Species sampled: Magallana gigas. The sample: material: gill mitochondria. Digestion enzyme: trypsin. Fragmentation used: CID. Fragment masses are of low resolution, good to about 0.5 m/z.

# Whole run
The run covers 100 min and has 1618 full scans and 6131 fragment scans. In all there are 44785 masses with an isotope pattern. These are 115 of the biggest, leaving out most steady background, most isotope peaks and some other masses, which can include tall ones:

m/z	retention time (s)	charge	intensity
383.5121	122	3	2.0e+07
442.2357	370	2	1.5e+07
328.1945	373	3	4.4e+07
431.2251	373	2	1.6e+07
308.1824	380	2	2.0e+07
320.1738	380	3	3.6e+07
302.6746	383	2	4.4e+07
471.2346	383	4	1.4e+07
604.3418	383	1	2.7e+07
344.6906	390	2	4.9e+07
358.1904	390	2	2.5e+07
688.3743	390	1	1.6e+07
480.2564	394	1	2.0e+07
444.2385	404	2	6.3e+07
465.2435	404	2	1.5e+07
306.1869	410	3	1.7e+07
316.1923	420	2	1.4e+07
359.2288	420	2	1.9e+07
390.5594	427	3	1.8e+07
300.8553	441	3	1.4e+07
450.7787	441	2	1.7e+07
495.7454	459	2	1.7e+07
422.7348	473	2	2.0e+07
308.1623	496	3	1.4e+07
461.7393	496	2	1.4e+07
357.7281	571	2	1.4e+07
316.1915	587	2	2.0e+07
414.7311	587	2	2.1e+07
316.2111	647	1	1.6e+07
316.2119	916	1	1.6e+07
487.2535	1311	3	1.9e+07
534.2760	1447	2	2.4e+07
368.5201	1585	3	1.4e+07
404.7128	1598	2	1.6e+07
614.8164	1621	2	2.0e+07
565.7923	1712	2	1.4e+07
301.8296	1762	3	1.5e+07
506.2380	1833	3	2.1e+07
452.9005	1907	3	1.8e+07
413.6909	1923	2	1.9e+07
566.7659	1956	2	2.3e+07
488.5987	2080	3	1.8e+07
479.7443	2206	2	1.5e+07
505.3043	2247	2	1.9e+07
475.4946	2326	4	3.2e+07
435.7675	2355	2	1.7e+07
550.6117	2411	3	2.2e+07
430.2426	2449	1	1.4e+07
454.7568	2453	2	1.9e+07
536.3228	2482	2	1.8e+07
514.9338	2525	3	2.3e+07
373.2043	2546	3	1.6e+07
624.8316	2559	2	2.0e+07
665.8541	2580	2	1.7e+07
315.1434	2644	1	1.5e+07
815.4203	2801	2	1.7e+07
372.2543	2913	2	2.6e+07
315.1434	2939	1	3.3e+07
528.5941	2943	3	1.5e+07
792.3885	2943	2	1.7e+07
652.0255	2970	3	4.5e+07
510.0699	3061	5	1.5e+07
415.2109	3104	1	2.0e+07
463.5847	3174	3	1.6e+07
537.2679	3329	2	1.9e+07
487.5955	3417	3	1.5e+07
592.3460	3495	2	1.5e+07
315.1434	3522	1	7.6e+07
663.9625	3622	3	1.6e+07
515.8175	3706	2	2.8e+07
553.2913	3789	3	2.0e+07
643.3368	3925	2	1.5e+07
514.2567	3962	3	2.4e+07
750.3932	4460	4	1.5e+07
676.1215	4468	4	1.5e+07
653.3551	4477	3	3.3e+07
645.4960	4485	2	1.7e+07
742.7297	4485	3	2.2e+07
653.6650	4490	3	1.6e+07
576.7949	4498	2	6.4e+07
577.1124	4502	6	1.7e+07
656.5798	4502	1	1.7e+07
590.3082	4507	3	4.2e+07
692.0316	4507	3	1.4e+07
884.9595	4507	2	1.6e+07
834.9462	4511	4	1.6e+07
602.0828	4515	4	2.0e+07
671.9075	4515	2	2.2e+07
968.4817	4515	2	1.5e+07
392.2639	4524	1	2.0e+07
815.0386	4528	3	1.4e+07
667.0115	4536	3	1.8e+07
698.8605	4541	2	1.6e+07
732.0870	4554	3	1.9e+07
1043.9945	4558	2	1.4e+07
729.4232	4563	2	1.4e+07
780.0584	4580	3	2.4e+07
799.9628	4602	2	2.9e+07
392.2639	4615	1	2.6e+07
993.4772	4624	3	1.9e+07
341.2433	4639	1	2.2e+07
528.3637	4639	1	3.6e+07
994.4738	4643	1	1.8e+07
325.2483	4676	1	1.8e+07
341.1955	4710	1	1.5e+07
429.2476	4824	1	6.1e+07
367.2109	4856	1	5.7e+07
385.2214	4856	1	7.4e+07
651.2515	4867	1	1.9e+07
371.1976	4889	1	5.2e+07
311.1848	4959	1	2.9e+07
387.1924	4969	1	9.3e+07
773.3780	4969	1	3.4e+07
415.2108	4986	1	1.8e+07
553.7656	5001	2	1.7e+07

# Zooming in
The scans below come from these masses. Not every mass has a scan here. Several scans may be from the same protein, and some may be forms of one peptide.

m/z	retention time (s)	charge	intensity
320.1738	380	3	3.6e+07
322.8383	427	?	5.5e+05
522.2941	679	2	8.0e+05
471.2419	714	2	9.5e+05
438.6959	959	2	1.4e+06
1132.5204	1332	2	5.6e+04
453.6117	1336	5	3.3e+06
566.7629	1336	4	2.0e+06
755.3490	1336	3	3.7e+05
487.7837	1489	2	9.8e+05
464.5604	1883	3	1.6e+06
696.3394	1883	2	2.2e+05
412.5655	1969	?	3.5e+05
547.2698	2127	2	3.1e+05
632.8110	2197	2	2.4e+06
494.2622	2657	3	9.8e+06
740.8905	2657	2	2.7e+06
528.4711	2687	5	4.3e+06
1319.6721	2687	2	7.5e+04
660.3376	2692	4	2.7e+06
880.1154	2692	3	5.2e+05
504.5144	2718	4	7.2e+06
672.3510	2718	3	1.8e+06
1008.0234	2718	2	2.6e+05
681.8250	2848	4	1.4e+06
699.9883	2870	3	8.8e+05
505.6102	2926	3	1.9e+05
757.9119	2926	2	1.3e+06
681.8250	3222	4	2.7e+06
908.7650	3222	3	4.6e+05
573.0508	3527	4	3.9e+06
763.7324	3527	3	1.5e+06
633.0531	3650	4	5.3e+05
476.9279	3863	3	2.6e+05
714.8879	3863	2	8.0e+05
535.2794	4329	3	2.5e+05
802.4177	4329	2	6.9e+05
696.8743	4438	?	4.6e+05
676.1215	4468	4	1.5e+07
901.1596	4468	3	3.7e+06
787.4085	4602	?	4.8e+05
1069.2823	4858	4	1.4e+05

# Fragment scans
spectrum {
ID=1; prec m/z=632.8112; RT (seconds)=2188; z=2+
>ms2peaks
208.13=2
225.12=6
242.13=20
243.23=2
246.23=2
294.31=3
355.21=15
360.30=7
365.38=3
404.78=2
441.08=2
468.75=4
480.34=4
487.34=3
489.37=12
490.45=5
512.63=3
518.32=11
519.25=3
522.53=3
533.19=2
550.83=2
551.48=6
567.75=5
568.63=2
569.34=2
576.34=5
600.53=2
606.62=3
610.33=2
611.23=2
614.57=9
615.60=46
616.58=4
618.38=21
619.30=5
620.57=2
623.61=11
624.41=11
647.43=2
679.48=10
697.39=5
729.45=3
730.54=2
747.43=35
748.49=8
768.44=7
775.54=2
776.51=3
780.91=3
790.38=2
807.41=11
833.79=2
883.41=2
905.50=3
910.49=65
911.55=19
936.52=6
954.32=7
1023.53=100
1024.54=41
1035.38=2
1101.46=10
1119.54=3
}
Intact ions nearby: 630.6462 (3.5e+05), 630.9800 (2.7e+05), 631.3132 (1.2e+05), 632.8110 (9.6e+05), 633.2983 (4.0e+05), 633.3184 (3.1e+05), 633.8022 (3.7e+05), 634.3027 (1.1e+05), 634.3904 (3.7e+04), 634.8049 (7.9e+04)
Assignments:
  246.23 y2
  360.30 y3
  489.37 y4
  618.38 y5
  747.43 y6
  910.49 y7
  1023.53 y8
  576.34 y9++
  242.13 b2
  355.21 b3
  518.32 b4
  647.43 b5
  776.51 b6
  905.50 b7
  729.45 y6-H2O
  225.12 b2-NH3
  623.61 precursor-H2O++
  519.25 b4 M+1
  619.30 y5 M+1
  730.54 y6-H2O M+1
  911.55 y7 M+1
  1024.54 y8 M+1
Peptide call: LQLYEEENAR, 0.99

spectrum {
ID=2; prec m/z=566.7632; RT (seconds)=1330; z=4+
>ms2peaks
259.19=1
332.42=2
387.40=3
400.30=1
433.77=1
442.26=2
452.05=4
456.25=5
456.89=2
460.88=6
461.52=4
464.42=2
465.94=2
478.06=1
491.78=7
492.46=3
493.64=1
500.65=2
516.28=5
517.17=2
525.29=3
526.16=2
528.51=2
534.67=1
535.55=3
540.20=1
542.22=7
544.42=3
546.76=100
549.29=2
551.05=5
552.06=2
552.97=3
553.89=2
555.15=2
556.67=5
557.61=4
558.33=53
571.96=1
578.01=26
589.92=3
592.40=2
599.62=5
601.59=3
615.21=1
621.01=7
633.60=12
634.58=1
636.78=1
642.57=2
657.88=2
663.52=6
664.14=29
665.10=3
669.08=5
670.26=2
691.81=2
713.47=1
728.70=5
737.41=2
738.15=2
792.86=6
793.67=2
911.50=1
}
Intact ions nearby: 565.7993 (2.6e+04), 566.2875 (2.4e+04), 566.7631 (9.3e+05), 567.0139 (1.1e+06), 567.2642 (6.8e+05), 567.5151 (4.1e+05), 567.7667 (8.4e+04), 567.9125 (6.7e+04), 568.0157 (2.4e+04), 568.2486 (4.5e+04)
Assignments:
  525.29 y9++
  589.92 y10++
  633.60 y11++
  578.01 y15+++
  558.33 b14+++
Peptide call: QFEETRHASEEEKAQM(+15.99)AAR, 0.99

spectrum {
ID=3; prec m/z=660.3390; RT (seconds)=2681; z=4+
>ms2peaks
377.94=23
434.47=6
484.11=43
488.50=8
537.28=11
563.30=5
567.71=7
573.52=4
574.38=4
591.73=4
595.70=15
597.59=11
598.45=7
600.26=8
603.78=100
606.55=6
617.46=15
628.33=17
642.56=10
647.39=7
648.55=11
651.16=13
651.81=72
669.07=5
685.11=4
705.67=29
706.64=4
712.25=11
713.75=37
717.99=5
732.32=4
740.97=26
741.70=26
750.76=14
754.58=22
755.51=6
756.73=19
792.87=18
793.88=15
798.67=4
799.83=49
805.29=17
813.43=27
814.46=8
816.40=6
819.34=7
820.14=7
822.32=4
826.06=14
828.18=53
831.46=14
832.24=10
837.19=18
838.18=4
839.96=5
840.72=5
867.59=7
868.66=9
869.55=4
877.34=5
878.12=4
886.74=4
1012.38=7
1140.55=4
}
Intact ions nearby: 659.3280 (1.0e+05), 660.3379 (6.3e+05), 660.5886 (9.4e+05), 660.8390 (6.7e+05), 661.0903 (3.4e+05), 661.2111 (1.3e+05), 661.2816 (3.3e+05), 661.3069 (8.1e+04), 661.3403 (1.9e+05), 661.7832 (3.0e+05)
Assignments:
  488.50 y4
  617.46 y5
  754.58 y6
  377.94 y6++
  867.59 y7
  434.47 y7++
  484.11 y8++
  705.67 y12++
  740.97 y13++
  805.29 y14++
  537.28 y14+++
  603.78 y16+++
  756.73 y20+++
  799.83 y21+++
  831.46 b7
  837.19 b15++
  886.74 b16++
  813.43 b7-H2O
  828.18 b15-H2O++
  713.75 y19+++ or b13-H2O++
  755.51 y6 M+1
Peptide call: ELEESKDAQKATLNDVLHEQNVK, 0.99

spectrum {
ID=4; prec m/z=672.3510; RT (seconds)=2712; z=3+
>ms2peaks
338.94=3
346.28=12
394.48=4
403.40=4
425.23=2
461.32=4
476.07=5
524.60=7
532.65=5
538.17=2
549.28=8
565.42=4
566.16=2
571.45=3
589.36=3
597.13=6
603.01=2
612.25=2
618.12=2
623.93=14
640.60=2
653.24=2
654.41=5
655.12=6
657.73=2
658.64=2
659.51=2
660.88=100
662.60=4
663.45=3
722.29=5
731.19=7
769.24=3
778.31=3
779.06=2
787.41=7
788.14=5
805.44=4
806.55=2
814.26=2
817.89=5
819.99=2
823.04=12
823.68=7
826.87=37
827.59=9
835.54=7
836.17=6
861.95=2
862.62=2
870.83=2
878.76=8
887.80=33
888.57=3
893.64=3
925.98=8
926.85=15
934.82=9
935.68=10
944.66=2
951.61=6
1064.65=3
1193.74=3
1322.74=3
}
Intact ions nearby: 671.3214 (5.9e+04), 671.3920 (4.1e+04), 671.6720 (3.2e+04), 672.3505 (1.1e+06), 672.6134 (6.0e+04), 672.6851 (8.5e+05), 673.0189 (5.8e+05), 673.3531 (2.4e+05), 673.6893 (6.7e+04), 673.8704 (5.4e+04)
Assignments:
  346.28 y3
  461.32 y4
  589.36 y5
  805.44 y7
  823.04 y14++
  887.80 y15++
  835.54 b14++
  425.23 b4-NH3
  926.85 b16-NH3++
  623.93 b16+++ or y16-H2O+++
  826.87 b14-H2O++ or b14-NH3++
  878.76 y15-H2O++ or y15-NH3++
  934.82 b16++ or y16-H2O++
  806.55 y7 M+1
Peptide call: QLEALQRELEESKDAQK, 0.99

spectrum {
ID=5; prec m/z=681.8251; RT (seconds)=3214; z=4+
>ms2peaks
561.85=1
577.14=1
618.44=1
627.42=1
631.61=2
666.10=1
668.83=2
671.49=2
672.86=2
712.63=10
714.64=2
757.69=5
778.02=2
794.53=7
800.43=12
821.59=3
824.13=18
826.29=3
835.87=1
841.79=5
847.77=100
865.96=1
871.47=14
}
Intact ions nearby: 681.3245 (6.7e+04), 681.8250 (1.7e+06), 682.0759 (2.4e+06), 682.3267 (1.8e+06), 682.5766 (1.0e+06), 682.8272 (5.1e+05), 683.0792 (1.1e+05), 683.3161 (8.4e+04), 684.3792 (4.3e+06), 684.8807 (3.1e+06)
Assignments:
  668.83 y11++
  712.63 y12++
  821.59 y14++
  757.69 y19+++
  800.43 y20+++
  824.13 y21+++
  847.77 y22+++
  871.47 y23+++
  826.29 b8
Peptide call: LAAAQEEIEKSMSTLNEKENEM(+15.99)GR, 0.95 or LAAAQEEIEKSM(+15.99)STLNEKENEMGR, 0.05

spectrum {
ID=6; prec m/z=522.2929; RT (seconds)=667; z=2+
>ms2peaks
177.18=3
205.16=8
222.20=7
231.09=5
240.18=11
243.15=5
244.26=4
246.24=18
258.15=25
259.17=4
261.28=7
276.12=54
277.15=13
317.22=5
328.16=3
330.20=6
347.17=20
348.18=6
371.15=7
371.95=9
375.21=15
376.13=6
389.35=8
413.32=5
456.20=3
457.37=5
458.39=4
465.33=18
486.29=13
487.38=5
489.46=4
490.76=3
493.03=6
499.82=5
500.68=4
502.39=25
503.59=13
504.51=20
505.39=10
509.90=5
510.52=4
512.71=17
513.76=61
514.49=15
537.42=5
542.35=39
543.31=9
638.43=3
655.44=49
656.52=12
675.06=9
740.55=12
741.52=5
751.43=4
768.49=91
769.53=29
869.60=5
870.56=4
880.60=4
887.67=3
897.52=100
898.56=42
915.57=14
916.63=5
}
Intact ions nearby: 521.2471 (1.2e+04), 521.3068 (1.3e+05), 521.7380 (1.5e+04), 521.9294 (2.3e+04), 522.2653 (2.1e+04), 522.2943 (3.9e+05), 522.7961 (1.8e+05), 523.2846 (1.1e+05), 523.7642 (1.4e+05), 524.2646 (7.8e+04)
Assignments:
  276.12 y2
  389.35 y3
  502.39 y4
  887.67 y7
  413.32 b3
  542.35 b4
  655.44 b5
  768.49 b6
  897.52 b7
  258.15 y2-H2O
  638.43 b5-NH3
  751.43 b6-NH3
  880.60 b7-NH3
  513.76 precursor-H2O++
  543.31 b4 M+1
  656.52 b5 M+1
  769.53 b6 M+1
  898.56 b7 M+1
Peptide call: RQQELLEK, 0.99

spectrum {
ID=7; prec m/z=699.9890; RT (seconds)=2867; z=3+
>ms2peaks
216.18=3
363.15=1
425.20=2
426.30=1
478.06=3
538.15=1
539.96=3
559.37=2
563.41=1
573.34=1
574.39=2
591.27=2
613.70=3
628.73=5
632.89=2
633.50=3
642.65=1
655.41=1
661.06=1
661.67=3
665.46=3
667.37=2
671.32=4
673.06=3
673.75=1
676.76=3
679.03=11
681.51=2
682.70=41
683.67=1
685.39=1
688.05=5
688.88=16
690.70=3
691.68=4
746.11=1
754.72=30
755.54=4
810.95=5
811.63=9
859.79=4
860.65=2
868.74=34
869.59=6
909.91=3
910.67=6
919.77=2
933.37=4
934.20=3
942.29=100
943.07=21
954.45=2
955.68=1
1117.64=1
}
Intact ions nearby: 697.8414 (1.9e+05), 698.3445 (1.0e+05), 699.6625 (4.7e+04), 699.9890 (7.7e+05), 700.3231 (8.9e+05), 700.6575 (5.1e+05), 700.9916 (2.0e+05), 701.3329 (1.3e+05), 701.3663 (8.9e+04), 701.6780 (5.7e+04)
Assignments:
  954.45 y8
  1117.64 y9
  632.89 y10++
  754.72 y12++
  810.95 y13++
  868.74 y14++
  942.29 y15++
  216.18 b2
  591.27 b5
Peptide call: SQM(+15.99)DIDQFYNEHQVTVK, 0.99

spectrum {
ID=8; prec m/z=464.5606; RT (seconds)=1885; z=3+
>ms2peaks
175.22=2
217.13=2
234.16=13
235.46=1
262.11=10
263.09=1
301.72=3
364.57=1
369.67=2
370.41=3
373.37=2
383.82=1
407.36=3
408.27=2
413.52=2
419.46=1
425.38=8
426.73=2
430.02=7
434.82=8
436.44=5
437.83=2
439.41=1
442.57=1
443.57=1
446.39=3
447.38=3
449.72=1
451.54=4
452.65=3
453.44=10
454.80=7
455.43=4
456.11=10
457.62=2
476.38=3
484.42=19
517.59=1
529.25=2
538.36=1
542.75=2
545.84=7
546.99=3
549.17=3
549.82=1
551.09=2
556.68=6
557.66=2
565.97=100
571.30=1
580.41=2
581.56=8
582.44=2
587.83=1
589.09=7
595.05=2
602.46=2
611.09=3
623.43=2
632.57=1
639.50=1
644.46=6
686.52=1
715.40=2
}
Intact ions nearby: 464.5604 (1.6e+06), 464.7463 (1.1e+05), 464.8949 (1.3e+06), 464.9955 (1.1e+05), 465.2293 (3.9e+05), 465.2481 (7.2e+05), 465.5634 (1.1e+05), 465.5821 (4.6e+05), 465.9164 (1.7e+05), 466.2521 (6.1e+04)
Assignments:
  301.72 y6++
  370.41 y7++
  434.82 y8++
  484.42 y9++
  234.16 a2
  262.11 y2 or b2
  565.97 y10++ or b10++
Peptide call: NFYVEHPGVSSR, 0.99

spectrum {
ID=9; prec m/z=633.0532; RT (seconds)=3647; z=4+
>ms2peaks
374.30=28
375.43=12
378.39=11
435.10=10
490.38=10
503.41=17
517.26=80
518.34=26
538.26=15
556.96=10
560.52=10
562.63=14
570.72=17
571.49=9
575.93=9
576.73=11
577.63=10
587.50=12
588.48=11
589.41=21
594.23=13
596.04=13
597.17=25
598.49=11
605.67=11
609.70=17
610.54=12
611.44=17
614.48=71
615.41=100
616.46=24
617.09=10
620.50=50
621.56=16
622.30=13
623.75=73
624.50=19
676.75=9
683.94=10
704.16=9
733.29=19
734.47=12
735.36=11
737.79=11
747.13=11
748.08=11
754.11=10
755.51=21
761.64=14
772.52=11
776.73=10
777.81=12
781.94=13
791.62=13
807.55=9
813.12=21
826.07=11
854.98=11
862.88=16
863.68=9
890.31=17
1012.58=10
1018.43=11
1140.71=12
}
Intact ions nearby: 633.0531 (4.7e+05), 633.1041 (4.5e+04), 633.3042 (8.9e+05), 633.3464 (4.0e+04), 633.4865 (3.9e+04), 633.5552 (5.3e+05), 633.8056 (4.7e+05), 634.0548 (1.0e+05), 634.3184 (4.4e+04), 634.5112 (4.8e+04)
Assignments: nothing assigned
Peptide call: no peptide assigned

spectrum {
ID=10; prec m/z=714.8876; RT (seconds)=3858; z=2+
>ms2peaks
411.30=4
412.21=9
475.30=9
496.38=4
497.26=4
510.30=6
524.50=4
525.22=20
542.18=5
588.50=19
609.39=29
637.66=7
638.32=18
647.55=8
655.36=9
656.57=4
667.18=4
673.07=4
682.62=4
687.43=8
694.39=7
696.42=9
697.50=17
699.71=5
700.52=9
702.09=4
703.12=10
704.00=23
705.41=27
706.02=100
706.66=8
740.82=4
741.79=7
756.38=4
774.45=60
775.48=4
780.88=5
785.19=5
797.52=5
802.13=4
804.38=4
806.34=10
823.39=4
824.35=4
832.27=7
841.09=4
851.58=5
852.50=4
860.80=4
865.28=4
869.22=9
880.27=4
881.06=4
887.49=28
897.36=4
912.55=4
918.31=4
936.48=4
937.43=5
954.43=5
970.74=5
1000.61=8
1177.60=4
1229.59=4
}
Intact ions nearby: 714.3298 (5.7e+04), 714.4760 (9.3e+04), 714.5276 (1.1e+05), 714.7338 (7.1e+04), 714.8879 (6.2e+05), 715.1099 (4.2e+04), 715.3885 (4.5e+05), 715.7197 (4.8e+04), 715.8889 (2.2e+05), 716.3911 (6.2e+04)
Assignments:
  475.30 y4
  588.50 y5
  687.43 y6
  774.45 y7
  887.49 y8
  1000.61 y9
  542.18 b5
  655.36 b6
  756.38 y7-H2O
  411.30 b4-H2O
  412.21 b4-NH3
  525.22 b5-NH3
  638.32 b6-NH3
  823.39 b8-H2O
  936.48 b9-H2O
  937.43 b9-NH3
  706.02 precursor-H2O++
  775.48 y7 M+1
Peptide call: QANDLISVLQEAK, 0.99

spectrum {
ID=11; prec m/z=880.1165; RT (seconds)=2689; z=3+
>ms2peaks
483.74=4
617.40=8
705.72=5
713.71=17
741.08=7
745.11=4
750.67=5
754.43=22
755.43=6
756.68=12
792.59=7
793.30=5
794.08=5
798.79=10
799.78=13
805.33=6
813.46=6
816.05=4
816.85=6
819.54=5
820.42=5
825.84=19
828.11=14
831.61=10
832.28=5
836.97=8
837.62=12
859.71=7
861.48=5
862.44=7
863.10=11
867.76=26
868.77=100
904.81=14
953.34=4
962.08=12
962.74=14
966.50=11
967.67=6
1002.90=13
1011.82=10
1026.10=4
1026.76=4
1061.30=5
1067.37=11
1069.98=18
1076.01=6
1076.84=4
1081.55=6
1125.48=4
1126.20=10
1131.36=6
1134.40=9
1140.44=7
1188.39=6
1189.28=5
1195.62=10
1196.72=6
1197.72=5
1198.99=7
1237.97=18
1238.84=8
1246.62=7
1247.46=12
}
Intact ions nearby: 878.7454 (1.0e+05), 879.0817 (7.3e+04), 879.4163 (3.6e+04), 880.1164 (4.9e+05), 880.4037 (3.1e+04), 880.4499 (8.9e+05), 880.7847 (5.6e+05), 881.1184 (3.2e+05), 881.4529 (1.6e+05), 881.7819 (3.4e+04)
Same neutral mass as scan 3, in a different charge state and at about the same time. Recurring here: scan 3's b15++, y5, y6, y13++, y20+++ and y21+++.
Assignments:
  617.40 y5
  754.43 y6
  966.50 y8
  1081.55 y9
  1195.62 y10
  741.08 y13++
  868.77 y15++
  904.81 y16++
  962.08 y17++
  1026.10 y18++
  1069.98 y19++
  1134.40 y20++
  756.68 y20+++
  799.78 y21+++
  836.97 b15++
  1011.82 b18++
  813.46 b7-H2O
  828.11 b15-H2O++
  713.71 y19+++ or b13-H2O++
  755.43 y6 M+1
  967.67 y8 M+1
  1196.72 y10 M+1
Peptide call: ELEESKDAQKATLNDVLHEQNVK, 0.99

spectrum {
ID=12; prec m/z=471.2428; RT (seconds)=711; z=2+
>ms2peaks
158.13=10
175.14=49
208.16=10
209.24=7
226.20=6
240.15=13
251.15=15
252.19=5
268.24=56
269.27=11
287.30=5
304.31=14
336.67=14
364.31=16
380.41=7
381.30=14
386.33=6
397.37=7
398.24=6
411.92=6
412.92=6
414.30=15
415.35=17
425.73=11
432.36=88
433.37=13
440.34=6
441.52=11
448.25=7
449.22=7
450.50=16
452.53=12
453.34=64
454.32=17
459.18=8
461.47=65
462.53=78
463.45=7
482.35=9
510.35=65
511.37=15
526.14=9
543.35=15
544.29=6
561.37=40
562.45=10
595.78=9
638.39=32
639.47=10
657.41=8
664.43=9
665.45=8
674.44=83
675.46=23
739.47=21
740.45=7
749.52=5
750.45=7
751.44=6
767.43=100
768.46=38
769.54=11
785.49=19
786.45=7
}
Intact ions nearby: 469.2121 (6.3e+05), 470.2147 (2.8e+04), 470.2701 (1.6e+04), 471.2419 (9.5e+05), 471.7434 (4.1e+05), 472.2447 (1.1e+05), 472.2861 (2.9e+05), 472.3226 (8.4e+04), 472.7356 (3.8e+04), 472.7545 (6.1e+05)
Assignments:
  175.14 y1
  304.31 y2
  432.36 y3
  561.37 y4
  674.44 y5
  268.24 b2
  381.30 b3
  510.35 b4
  638.39 b5
  767.43 b6
  158.13 y1-NH3
  287.30 y2-NH3
  414.30 y3-H2O
  543.35 y4-H2O
  657.41 y5-NH3
  251.15 b2-NH3
  364.31 b3-NH3
  749.52 b6-H2O
  750.45 b6-NH3
  240.15 a2
  482.35 a4
  739.47 a6
  462.53 precursor-H2O++
  433.37 y3 M+1
  511.37 b4 M+1
  562.45 y4 M+1
  639.47 b5 M+1
  675.46 y5 M+1
  768.46 b6 M+1
Peptide call: (-17.03)-QRLEQER, 0.99

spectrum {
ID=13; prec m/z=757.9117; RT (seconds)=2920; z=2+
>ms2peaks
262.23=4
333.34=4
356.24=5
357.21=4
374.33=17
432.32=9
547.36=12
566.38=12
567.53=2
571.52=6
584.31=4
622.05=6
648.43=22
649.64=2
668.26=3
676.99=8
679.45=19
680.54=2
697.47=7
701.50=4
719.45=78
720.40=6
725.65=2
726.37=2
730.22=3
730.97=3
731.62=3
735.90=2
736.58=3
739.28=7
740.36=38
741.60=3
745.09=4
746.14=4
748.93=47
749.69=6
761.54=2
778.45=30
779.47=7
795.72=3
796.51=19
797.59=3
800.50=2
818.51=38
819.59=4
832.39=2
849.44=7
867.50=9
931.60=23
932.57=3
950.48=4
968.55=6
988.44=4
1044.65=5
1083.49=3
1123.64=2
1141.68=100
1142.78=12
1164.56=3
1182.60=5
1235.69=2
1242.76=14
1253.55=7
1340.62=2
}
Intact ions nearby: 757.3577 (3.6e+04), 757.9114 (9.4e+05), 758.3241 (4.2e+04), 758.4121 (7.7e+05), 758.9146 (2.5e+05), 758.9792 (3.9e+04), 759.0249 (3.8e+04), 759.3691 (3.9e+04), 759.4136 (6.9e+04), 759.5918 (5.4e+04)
Assignments:
  262.23 y2
  333.34 y3
  432.32 y4
  547.36 y5
  648.43 y6
  719.45 y7
  818.51 y8
  931.60 y9
  1044.65 y10
  1141.68 y11
  571.52 y11++
  1242.76 y12
  622.05 y12++
  374.33 b4
  584.31 b6
  697.47 b7
  796.51 b8
  867.50 b9
  968.55 b10
  1083.49 b11
  1182.60 b12
  701.50 y7-H2O
  800.50 y8-H2O
  1123.64 y11-H2O
  676.99 y13-H2O++
  356.24 b4-H2O
  566.38 b6-H2O
  679.45 b7-H2O
  778.45 b8-H2O
  1235.69 b13-H2O
  748.93 precursor-H2O++
  567.53 b6-H2O M+1
  720.40 y7 M+1
  797.59 b8 M+1
  819.59 y8 M+1
  932.57 y9 M+1
  1142.78 y11 M+1
Peptide call: SGQTPILVATDVASR, 0.99

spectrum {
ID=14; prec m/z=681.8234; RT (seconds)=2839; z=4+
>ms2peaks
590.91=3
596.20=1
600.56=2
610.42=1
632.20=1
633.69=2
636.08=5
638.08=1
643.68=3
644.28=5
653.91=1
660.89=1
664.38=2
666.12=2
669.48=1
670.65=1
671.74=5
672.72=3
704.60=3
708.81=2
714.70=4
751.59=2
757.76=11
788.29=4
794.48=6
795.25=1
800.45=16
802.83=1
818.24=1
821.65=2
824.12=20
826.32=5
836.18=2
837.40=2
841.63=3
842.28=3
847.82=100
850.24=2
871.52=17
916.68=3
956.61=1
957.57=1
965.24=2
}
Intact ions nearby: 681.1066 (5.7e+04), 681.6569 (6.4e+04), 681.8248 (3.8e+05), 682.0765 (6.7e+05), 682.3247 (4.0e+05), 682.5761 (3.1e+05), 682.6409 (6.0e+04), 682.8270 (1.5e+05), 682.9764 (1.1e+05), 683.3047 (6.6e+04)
The same precursor as scan 5, but 6 min earlier. A modification may sit on another residue here, which would move the fragments between the two sites. Recurring here: that scan's b8, y14++, y19+++, y20+++, y21+++, y22+++ and y23+++.
Assignments:
  704.60 y12++
  821.65 y14++
  757.76 y19+++
  800.45 y20+++
  824.12 y21+++
  847.82 y22+++
  871.52 y23+++
  826.32 b8
Peptide call: LAAAQEEIEKSM(+15.99)STLNEKENEMGR, 0.75 or LAAAQEEIEKSMSTLNEKENEM(+15.99)GR, 0.20

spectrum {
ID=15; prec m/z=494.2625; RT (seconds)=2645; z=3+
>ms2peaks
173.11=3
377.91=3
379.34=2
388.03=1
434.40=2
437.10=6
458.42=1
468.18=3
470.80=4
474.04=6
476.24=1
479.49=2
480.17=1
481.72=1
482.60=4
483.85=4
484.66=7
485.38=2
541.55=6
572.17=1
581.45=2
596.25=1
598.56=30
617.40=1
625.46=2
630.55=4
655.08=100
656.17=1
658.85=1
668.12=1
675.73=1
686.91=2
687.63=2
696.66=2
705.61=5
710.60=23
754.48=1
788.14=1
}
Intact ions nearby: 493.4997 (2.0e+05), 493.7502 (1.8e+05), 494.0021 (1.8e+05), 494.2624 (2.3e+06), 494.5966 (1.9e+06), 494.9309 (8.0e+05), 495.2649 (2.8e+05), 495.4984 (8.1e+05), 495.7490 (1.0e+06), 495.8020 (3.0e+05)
Compared with scan 3, the neutral mass is about 1157.56 Da lighter. Shared peaks include that scan's y6++, y7++, y8++ and y12++.
Assignments:
  377.91 y6++
  434.40 y7++
  483.85 y8++
  541.55 y9++
  598.56 y10++
  655.08 y11++
  437.10 y11+++
  705.61 y12++
  470.80 y12+++
  173.11 b2
Peptide call: ATLNDVLHEQNVK, 0.99

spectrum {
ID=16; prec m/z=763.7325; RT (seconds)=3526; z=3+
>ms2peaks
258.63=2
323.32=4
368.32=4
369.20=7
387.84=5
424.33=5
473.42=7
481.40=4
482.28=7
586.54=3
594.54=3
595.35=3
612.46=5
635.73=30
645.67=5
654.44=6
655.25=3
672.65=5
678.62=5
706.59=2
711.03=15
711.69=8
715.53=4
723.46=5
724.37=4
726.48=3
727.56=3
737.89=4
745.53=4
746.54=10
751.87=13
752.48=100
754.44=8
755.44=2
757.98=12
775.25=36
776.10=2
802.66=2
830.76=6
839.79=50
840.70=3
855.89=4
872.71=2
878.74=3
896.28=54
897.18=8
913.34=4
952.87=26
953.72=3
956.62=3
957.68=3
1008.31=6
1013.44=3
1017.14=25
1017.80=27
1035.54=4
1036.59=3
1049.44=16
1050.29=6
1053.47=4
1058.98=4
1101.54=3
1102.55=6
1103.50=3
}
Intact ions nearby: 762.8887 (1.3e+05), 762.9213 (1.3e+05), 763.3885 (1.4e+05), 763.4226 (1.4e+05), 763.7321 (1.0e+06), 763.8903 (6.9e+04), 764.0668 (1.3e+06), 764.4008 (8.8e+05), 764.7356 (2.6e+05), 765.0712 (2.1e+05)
Assignments:
  654.44 y10++
  711.03 y11++
  775.25 y12++
  839.79 y13++
  896.28 y14++
  952.87 y15++
  635.73 y15+++
  1017.14 y16++
  595.35 b5-NH3
  757.98 precursor-H2O+++
Peptide call: QQELLEKLQLYEEENARR, 0.99

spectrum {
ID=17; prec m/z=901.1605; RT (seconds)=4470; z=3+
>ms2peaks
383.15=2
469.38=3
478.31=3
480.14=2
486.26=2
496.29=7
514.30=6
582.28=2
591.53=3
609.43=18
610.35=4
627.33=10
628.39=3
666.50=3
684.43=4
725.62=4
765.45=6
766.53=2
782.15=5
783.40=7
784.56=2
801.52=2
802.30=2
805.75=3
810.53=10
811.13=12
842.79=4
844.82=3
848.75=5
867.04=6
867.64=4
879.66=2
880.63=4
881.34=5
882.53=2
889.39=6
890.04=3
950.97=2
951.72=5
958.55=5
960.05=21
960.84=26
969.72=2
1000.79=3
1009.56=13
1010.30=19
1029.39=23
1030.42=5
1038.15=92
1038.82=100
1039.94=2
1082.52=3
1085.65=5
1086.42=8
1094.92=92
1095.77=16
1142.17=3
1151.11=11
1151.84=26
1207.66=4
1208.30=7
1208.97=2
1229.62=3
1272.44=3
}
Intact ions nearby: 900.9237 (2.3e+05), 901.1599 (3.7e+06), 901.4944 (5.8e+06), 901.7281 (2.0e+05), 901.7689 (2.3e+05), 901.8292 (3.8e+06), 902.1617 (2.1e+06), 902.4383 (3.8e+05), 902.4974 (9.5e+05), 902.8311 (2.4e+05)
Assignments:
  958.55 y8
  782.15 y13++
  810.53 y14++
  867.04 y15++
  960.05 y17++
  1009.56 y18++
  1038.15 y19++
  1094.92 y20++
  1151.11 y21++
  1207.66 y22++
  514.30 b5
  627.33 b6
  783.40 b8
  1082.52 b11
  1229.62 b23++
  383.15 b4-H2O
  496.29 b5-H2O
  609.43 b6-H2O
  765.45 b8-H2O
  1029.39 y19-H2O++ or y19-NH3++
  610.35 b6-H2O M+1
  628.39 b6 M+1
  766.53 b8-H2O M+1
  784.56 b8 M+1
Peptide call: GTELLLGVDALGLNVYDKEDKLTPK, 0.99

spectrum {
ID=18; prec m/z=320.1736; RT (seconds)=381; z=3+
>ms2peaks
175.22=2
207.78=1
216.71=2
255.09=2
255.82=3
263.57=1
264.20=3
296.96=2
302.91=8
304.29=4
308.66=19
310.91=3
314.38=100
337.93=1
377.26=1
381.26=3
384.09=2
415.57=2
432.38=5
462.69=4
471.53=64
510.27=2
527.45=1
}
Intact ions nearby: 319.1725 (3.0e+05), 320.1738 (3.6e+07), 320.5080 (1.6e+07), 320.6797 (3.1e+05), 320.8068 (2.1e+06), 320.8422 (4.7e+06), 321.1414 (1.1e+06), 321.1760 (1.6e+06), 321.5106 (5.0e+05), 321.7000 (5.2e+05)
Against scan 12, the neutral mass is about 17.03 Da heavier. Shared peaks include scan 12's y2 and y3. Moved by the same mass: scan 12's b4 to 527.45.
Assignments:
  304.29 y2
  432.38 y3
  527.45 b4
  264.20 b4++
  381.26 b3-NH3
  314.38 precursor-H2O+++
Peptide call: QRLEQER, 0.99

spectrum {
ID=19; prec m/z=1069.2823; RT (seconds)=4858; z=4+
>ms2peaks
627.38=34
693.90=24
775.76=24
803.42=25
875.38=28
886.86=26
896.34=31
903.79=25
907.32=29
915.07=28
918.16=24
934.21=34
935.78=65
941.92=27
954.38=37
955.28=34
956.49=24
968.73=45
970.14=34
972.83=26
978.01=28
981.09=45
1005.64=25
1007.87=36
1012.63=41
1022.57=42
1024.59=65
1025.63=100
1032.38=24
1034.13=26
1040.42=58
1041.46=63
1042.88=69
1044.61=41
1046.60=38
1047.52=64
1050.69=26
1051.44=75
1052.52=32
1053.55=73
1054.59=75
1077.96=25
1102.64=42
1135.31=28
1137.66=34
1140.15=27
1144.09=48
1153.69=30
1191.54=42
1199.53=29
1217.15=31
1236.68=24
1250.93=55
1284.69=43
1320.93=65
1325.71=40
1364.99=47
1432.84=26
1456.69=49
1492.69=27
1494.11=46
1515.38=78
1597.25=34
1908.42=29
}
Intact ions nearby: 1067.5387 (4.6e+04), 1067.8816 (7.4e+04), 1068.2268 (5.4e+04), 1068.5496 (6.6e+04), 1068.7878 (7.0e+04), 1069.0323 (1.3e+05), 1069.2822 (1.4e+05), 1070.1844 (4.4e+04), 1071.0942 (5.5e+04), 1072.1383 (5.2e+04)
Assignments: nothing assigned
Peptide call: unidentified

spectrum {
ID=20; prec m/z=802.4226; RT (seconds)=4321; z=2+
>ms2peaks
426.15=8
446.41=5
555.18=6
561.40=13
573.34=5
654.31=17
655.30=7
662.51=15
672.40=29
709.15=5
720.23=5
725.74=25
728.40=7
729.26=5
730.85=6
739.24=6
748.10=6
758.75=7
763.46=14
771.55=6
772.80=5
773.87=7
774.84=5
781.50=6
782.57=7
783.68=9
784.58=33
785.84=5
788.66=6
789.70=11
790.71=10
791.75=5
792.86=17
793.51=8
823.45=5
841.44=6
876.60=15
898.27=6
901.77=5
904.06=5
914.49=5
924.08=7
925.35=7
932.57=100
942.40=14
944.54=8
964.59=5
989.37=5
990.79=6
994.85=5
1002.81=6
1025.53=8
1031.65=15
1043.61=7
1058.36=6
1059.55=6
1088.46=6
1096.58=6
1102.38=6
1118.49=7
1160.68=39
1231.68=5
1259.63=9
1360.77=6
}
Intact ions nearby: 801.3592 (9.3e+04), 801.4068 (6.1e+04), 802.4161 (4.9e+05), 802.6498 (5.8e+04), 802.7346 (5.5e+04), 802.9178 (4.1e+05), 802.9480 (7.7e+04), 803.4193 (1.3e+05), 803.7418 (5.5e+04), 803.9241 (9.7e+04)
Assignments:
  446.41 y4
  932.57 y8
  1031.65 y9
  1160.68 y10
  1259.63 y11
  1360.77 y12
  573.34 b5
  672.40 b6
  914.49 y8-H2O
  426.15 b4-H2O
  654.31 b6-H2O
  793.51 precursor-H2O++
Peptide call: DQTVEVPEFLGTIR, 0.99

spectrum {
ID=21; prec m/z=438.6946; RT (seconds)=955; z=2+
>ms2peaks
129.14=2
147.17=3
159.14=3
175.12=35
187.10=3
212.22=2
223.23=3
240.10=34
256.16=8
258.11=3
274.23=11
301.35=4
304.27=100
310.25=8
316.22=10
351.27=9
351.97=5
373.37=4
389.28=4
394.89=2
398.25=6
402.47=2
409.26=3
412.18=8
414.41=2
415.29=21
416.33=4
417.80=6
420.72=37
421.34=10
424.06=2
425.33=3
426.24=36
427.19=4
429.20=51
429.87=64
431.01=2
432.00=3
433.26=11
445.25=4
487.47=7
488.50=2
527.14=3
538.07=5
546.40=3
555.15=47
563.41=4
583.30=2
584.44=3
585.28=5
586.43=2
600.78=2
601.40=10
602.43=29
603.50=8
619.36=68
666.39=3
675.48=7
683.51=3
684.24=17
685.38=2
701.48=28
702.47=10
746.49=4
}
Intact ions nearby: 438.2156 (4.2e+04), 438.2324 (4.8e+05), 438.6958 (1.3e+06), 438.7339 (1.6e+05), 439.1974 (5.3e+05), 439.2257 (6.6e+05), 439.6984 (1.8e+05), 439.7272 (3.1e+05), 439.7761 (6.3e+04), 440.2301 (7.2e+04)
Assignments: nothing assigned
Peptide call: unidentified

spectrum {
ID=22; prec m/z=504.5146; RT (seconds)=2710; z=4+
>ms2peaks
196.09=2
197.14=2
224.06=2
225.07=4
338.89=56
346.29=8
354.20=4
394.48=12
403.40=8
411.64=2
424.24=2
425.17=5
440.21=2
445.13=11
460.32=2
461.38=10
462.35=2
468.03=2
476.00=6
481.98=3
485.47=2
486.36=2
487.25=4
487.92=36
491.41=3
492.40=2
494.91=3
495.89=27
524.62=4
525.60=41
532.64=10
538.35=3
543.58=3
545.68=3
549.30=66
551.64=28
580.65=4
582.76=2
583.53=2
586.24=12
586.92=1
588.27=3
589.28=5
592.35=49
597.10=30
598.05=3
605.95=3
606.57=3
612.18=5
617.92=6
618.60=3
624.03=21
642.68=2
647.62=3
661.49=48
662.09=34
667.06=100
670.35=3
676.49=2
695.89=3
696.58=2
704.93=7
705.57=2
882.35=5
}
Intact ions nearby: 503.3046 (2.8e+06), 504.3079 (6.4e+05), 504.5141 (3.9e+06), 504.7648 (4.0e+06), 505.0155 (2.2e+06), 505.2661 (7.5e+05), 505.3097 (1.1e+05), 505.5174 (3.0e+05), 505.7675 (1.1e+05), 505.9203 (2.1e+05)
Assignments:
  346.29 y3
  461.38 y4
  676.49 y6
  338.89 y6++
  403.40 y7++
  468.03 y8++
  667.06 y11++
  445.13 y11+++
  487.92 y12+++
  525.60 y13+++
  549.30 y14+++
  592.35 y15+++
  605.95 b10++
  586.24 y15-H2O+++
  354.20 b3-NH3
  424.24 b4-H2O
  538.35 b5-NH3
  532.64 b9-H2O++
  597.10 b10-H2O++
  661.49 b11-H2O++
  624.03 b16+++ or y16-H2O+++
  462.35 y4 M+1
Peptide call: QLEALQRELEESKDAQK, 0.99

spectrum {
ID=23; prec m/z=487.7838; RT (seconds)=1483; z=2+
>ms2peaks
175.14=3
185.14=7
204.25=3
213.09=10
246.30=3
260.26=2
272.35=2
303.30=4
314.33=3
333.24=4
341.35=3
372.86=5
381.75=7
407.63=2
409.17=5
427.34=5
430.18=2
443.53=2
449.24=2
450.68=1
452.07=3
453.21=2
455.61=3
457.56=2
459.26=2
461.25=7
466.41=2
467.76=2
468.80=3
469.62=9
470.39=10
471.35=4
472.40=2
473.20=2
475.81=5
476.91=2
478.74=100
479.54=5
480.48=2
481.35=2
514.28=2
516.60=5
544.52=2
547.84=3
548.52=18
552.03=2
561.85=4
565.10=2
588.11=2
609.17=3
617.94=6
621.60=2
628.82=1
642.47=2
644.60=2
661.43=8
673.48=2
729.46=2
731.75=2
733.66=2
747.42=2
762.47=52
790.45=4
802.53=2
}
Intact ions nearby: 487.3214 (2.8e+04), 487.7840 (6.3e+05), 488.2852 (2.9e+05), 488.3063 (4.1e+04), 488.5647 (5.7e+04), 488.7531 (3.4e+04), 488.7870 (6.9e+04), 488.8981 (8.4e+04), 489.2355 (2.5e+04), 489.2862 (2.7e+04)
Assignments:
  175.14 y1
  246.30 y2
  333.24 y3
  461.25 y4
  548.52 y5
  661.43 y6
  762.47 y7
  381.75 y7++
  213.09 b2
  314.33 b3
  427.34 b4
  185.14 a2
  478.74 precursor-H2O++
Peptide call: LVTLSQSAR, 0.99

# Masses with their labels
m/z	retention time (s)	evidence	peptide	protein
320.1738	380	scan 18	QRLEQER	Radixin (K1PUJ1)
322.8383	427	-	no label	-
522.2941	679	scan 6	RQQELLEK	Radixin (K1PUJ1)
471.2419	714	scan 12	(-17.03)-QRLEQER	Radixin (K1PUJ1)
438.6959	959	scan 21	no label	-
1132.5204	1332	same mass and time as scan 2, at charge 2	QFEETRHASEEEKAQM(+15.99)AAR	Radixin (K1PUJ1)
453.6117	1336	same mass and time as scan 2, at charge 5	QFEETRHASEEEKAQM(+15.99)AAR	Radixin (K1PUJ1)
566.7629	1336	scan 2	QFEETRHASEEEKAQM(+15.99)AAR	Radixin (K1PUJ1)
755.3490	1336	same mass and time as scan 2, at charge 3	QFEETRHASEEEKAQM(+15.99)AAR	Radixin (K1PUJ1)
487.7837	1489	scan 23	LVTLSQSAR	RNA helicase (K1QT21)
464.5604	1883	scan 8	NFYVEHPGVSSR	RNA helicase (K1QT21)
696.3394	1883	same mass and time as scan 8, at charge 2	NFYVEHPGVSSR	RNA helicase (K1QT21)
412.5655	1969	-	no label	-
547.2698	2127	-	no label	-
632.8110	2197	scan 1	LQLYEEENAR	Radixin (K1PUJ1)
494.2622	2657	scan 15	ATLNDVLHEQNVK	Radixin (K1PUJ1)
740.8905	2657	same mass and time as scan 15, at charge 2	ATLNDVLHEQNVK	Radixin (K1PUJ1)
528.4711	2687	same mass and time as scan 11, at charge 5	ELEESKDAQKATLNDVLHEQNVK	Radixin (K1PUJ1)
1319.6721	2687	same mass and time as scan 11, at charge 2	ELEESKDAQKATLNDVLHEQNVK	Radixin (K1PUJ1)
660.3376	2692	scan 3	ELEESKDAQKATLNDVLHEQNVK	Radixin (K1PUJ1)
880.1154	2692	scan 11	ELEESKDAQKATLNDVLHEQNVK	Radixin (K1PUJ1)
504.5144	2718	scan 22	QLEALQRELEESKDAQK	Radixin (K1PUJ1)
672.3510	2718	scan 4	QLEALQRELEESKDAQK	Radixin (K1PUJ1)
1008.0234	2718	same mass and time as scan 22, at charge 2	QLEALQRELEESKDAQK	Radixin (K1PUJ1)
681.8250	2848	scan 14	LAAAQEEIEKSM(+15.99)STLNEKENEMGR (site uncertain)	Radixin (K1PUJ1)
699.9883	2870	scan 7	SQM(+15.99)DIDQFYNEHQVTVK	RNA helicase (K1QT21)
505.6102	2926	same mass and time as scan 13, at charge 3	SGQTPILVATDVASR	RNA helicase (K1QT21)
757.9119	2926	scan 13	SGQTPILVATDVASR	RNA helicase (K1QT21)
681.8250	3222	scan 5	LAAAQEEIEKSMSTLNEKENEM(+15.99)GR (site uncertain)	Radixin (K1PUJ1)
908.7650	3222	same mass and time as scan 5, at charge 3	LAAAQEEIEKSMSTLNEKENEM(+15.99)GR (site uncertain)	Radixin (K1PUJ1)
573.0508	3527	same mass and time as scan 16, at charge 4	QQELLEKLQLYEEENARR	Radixin (K1PUJ1)
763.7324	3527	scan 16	QQELLEKLQLYEEENARR	Radixin (K1PUJ1)
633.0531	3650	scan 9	no label	-
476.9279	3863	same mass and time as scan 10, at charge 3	QANDLISVLQEAK	RNA helicase (K1QT21)
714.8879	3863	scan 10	QANDLISVLQEAK	RNA helicase (K1QT21)
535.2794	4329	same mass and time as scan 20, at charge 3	DQTVEVPEFLGTIR	EF-hand domain-containing protein (K1PW59)
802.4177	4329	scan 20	DQTVEVPEFLGTIR	EF-hand domain-containing protein (K1PW59)
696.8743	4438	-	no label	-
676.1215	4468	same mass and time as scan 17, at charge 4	GTELLLGVDALGLNVYDKEDKLTPK	Radixin (K1PUJ1)
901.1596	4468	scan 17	GTELLLGVDALGLNVYDKEDKLTPK	Radixin (K1PUJ1)
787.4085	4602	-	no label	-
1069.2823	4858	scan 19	no label	-

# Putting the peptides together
- Scans 1, 2, 3, 4, 5, 6, 11, 12, 14, 15, 16, 17, 18 and 22: 10 peptides of Radixin (CGI_10017309, K1PUJ1, Magallana gigas). These scans cover residues 230-254, 338-344, 353-371, 412-454 and 532-561 of its 588 residues.
- Scans 7, 8, 10, 13 and 23: 5 peptides of RNA helicase (CGI_10014473, K1QT21, Magallana gigas). These scans cover residues 90-118, 422-436, 485-497 and 504-512 of its 677 residues.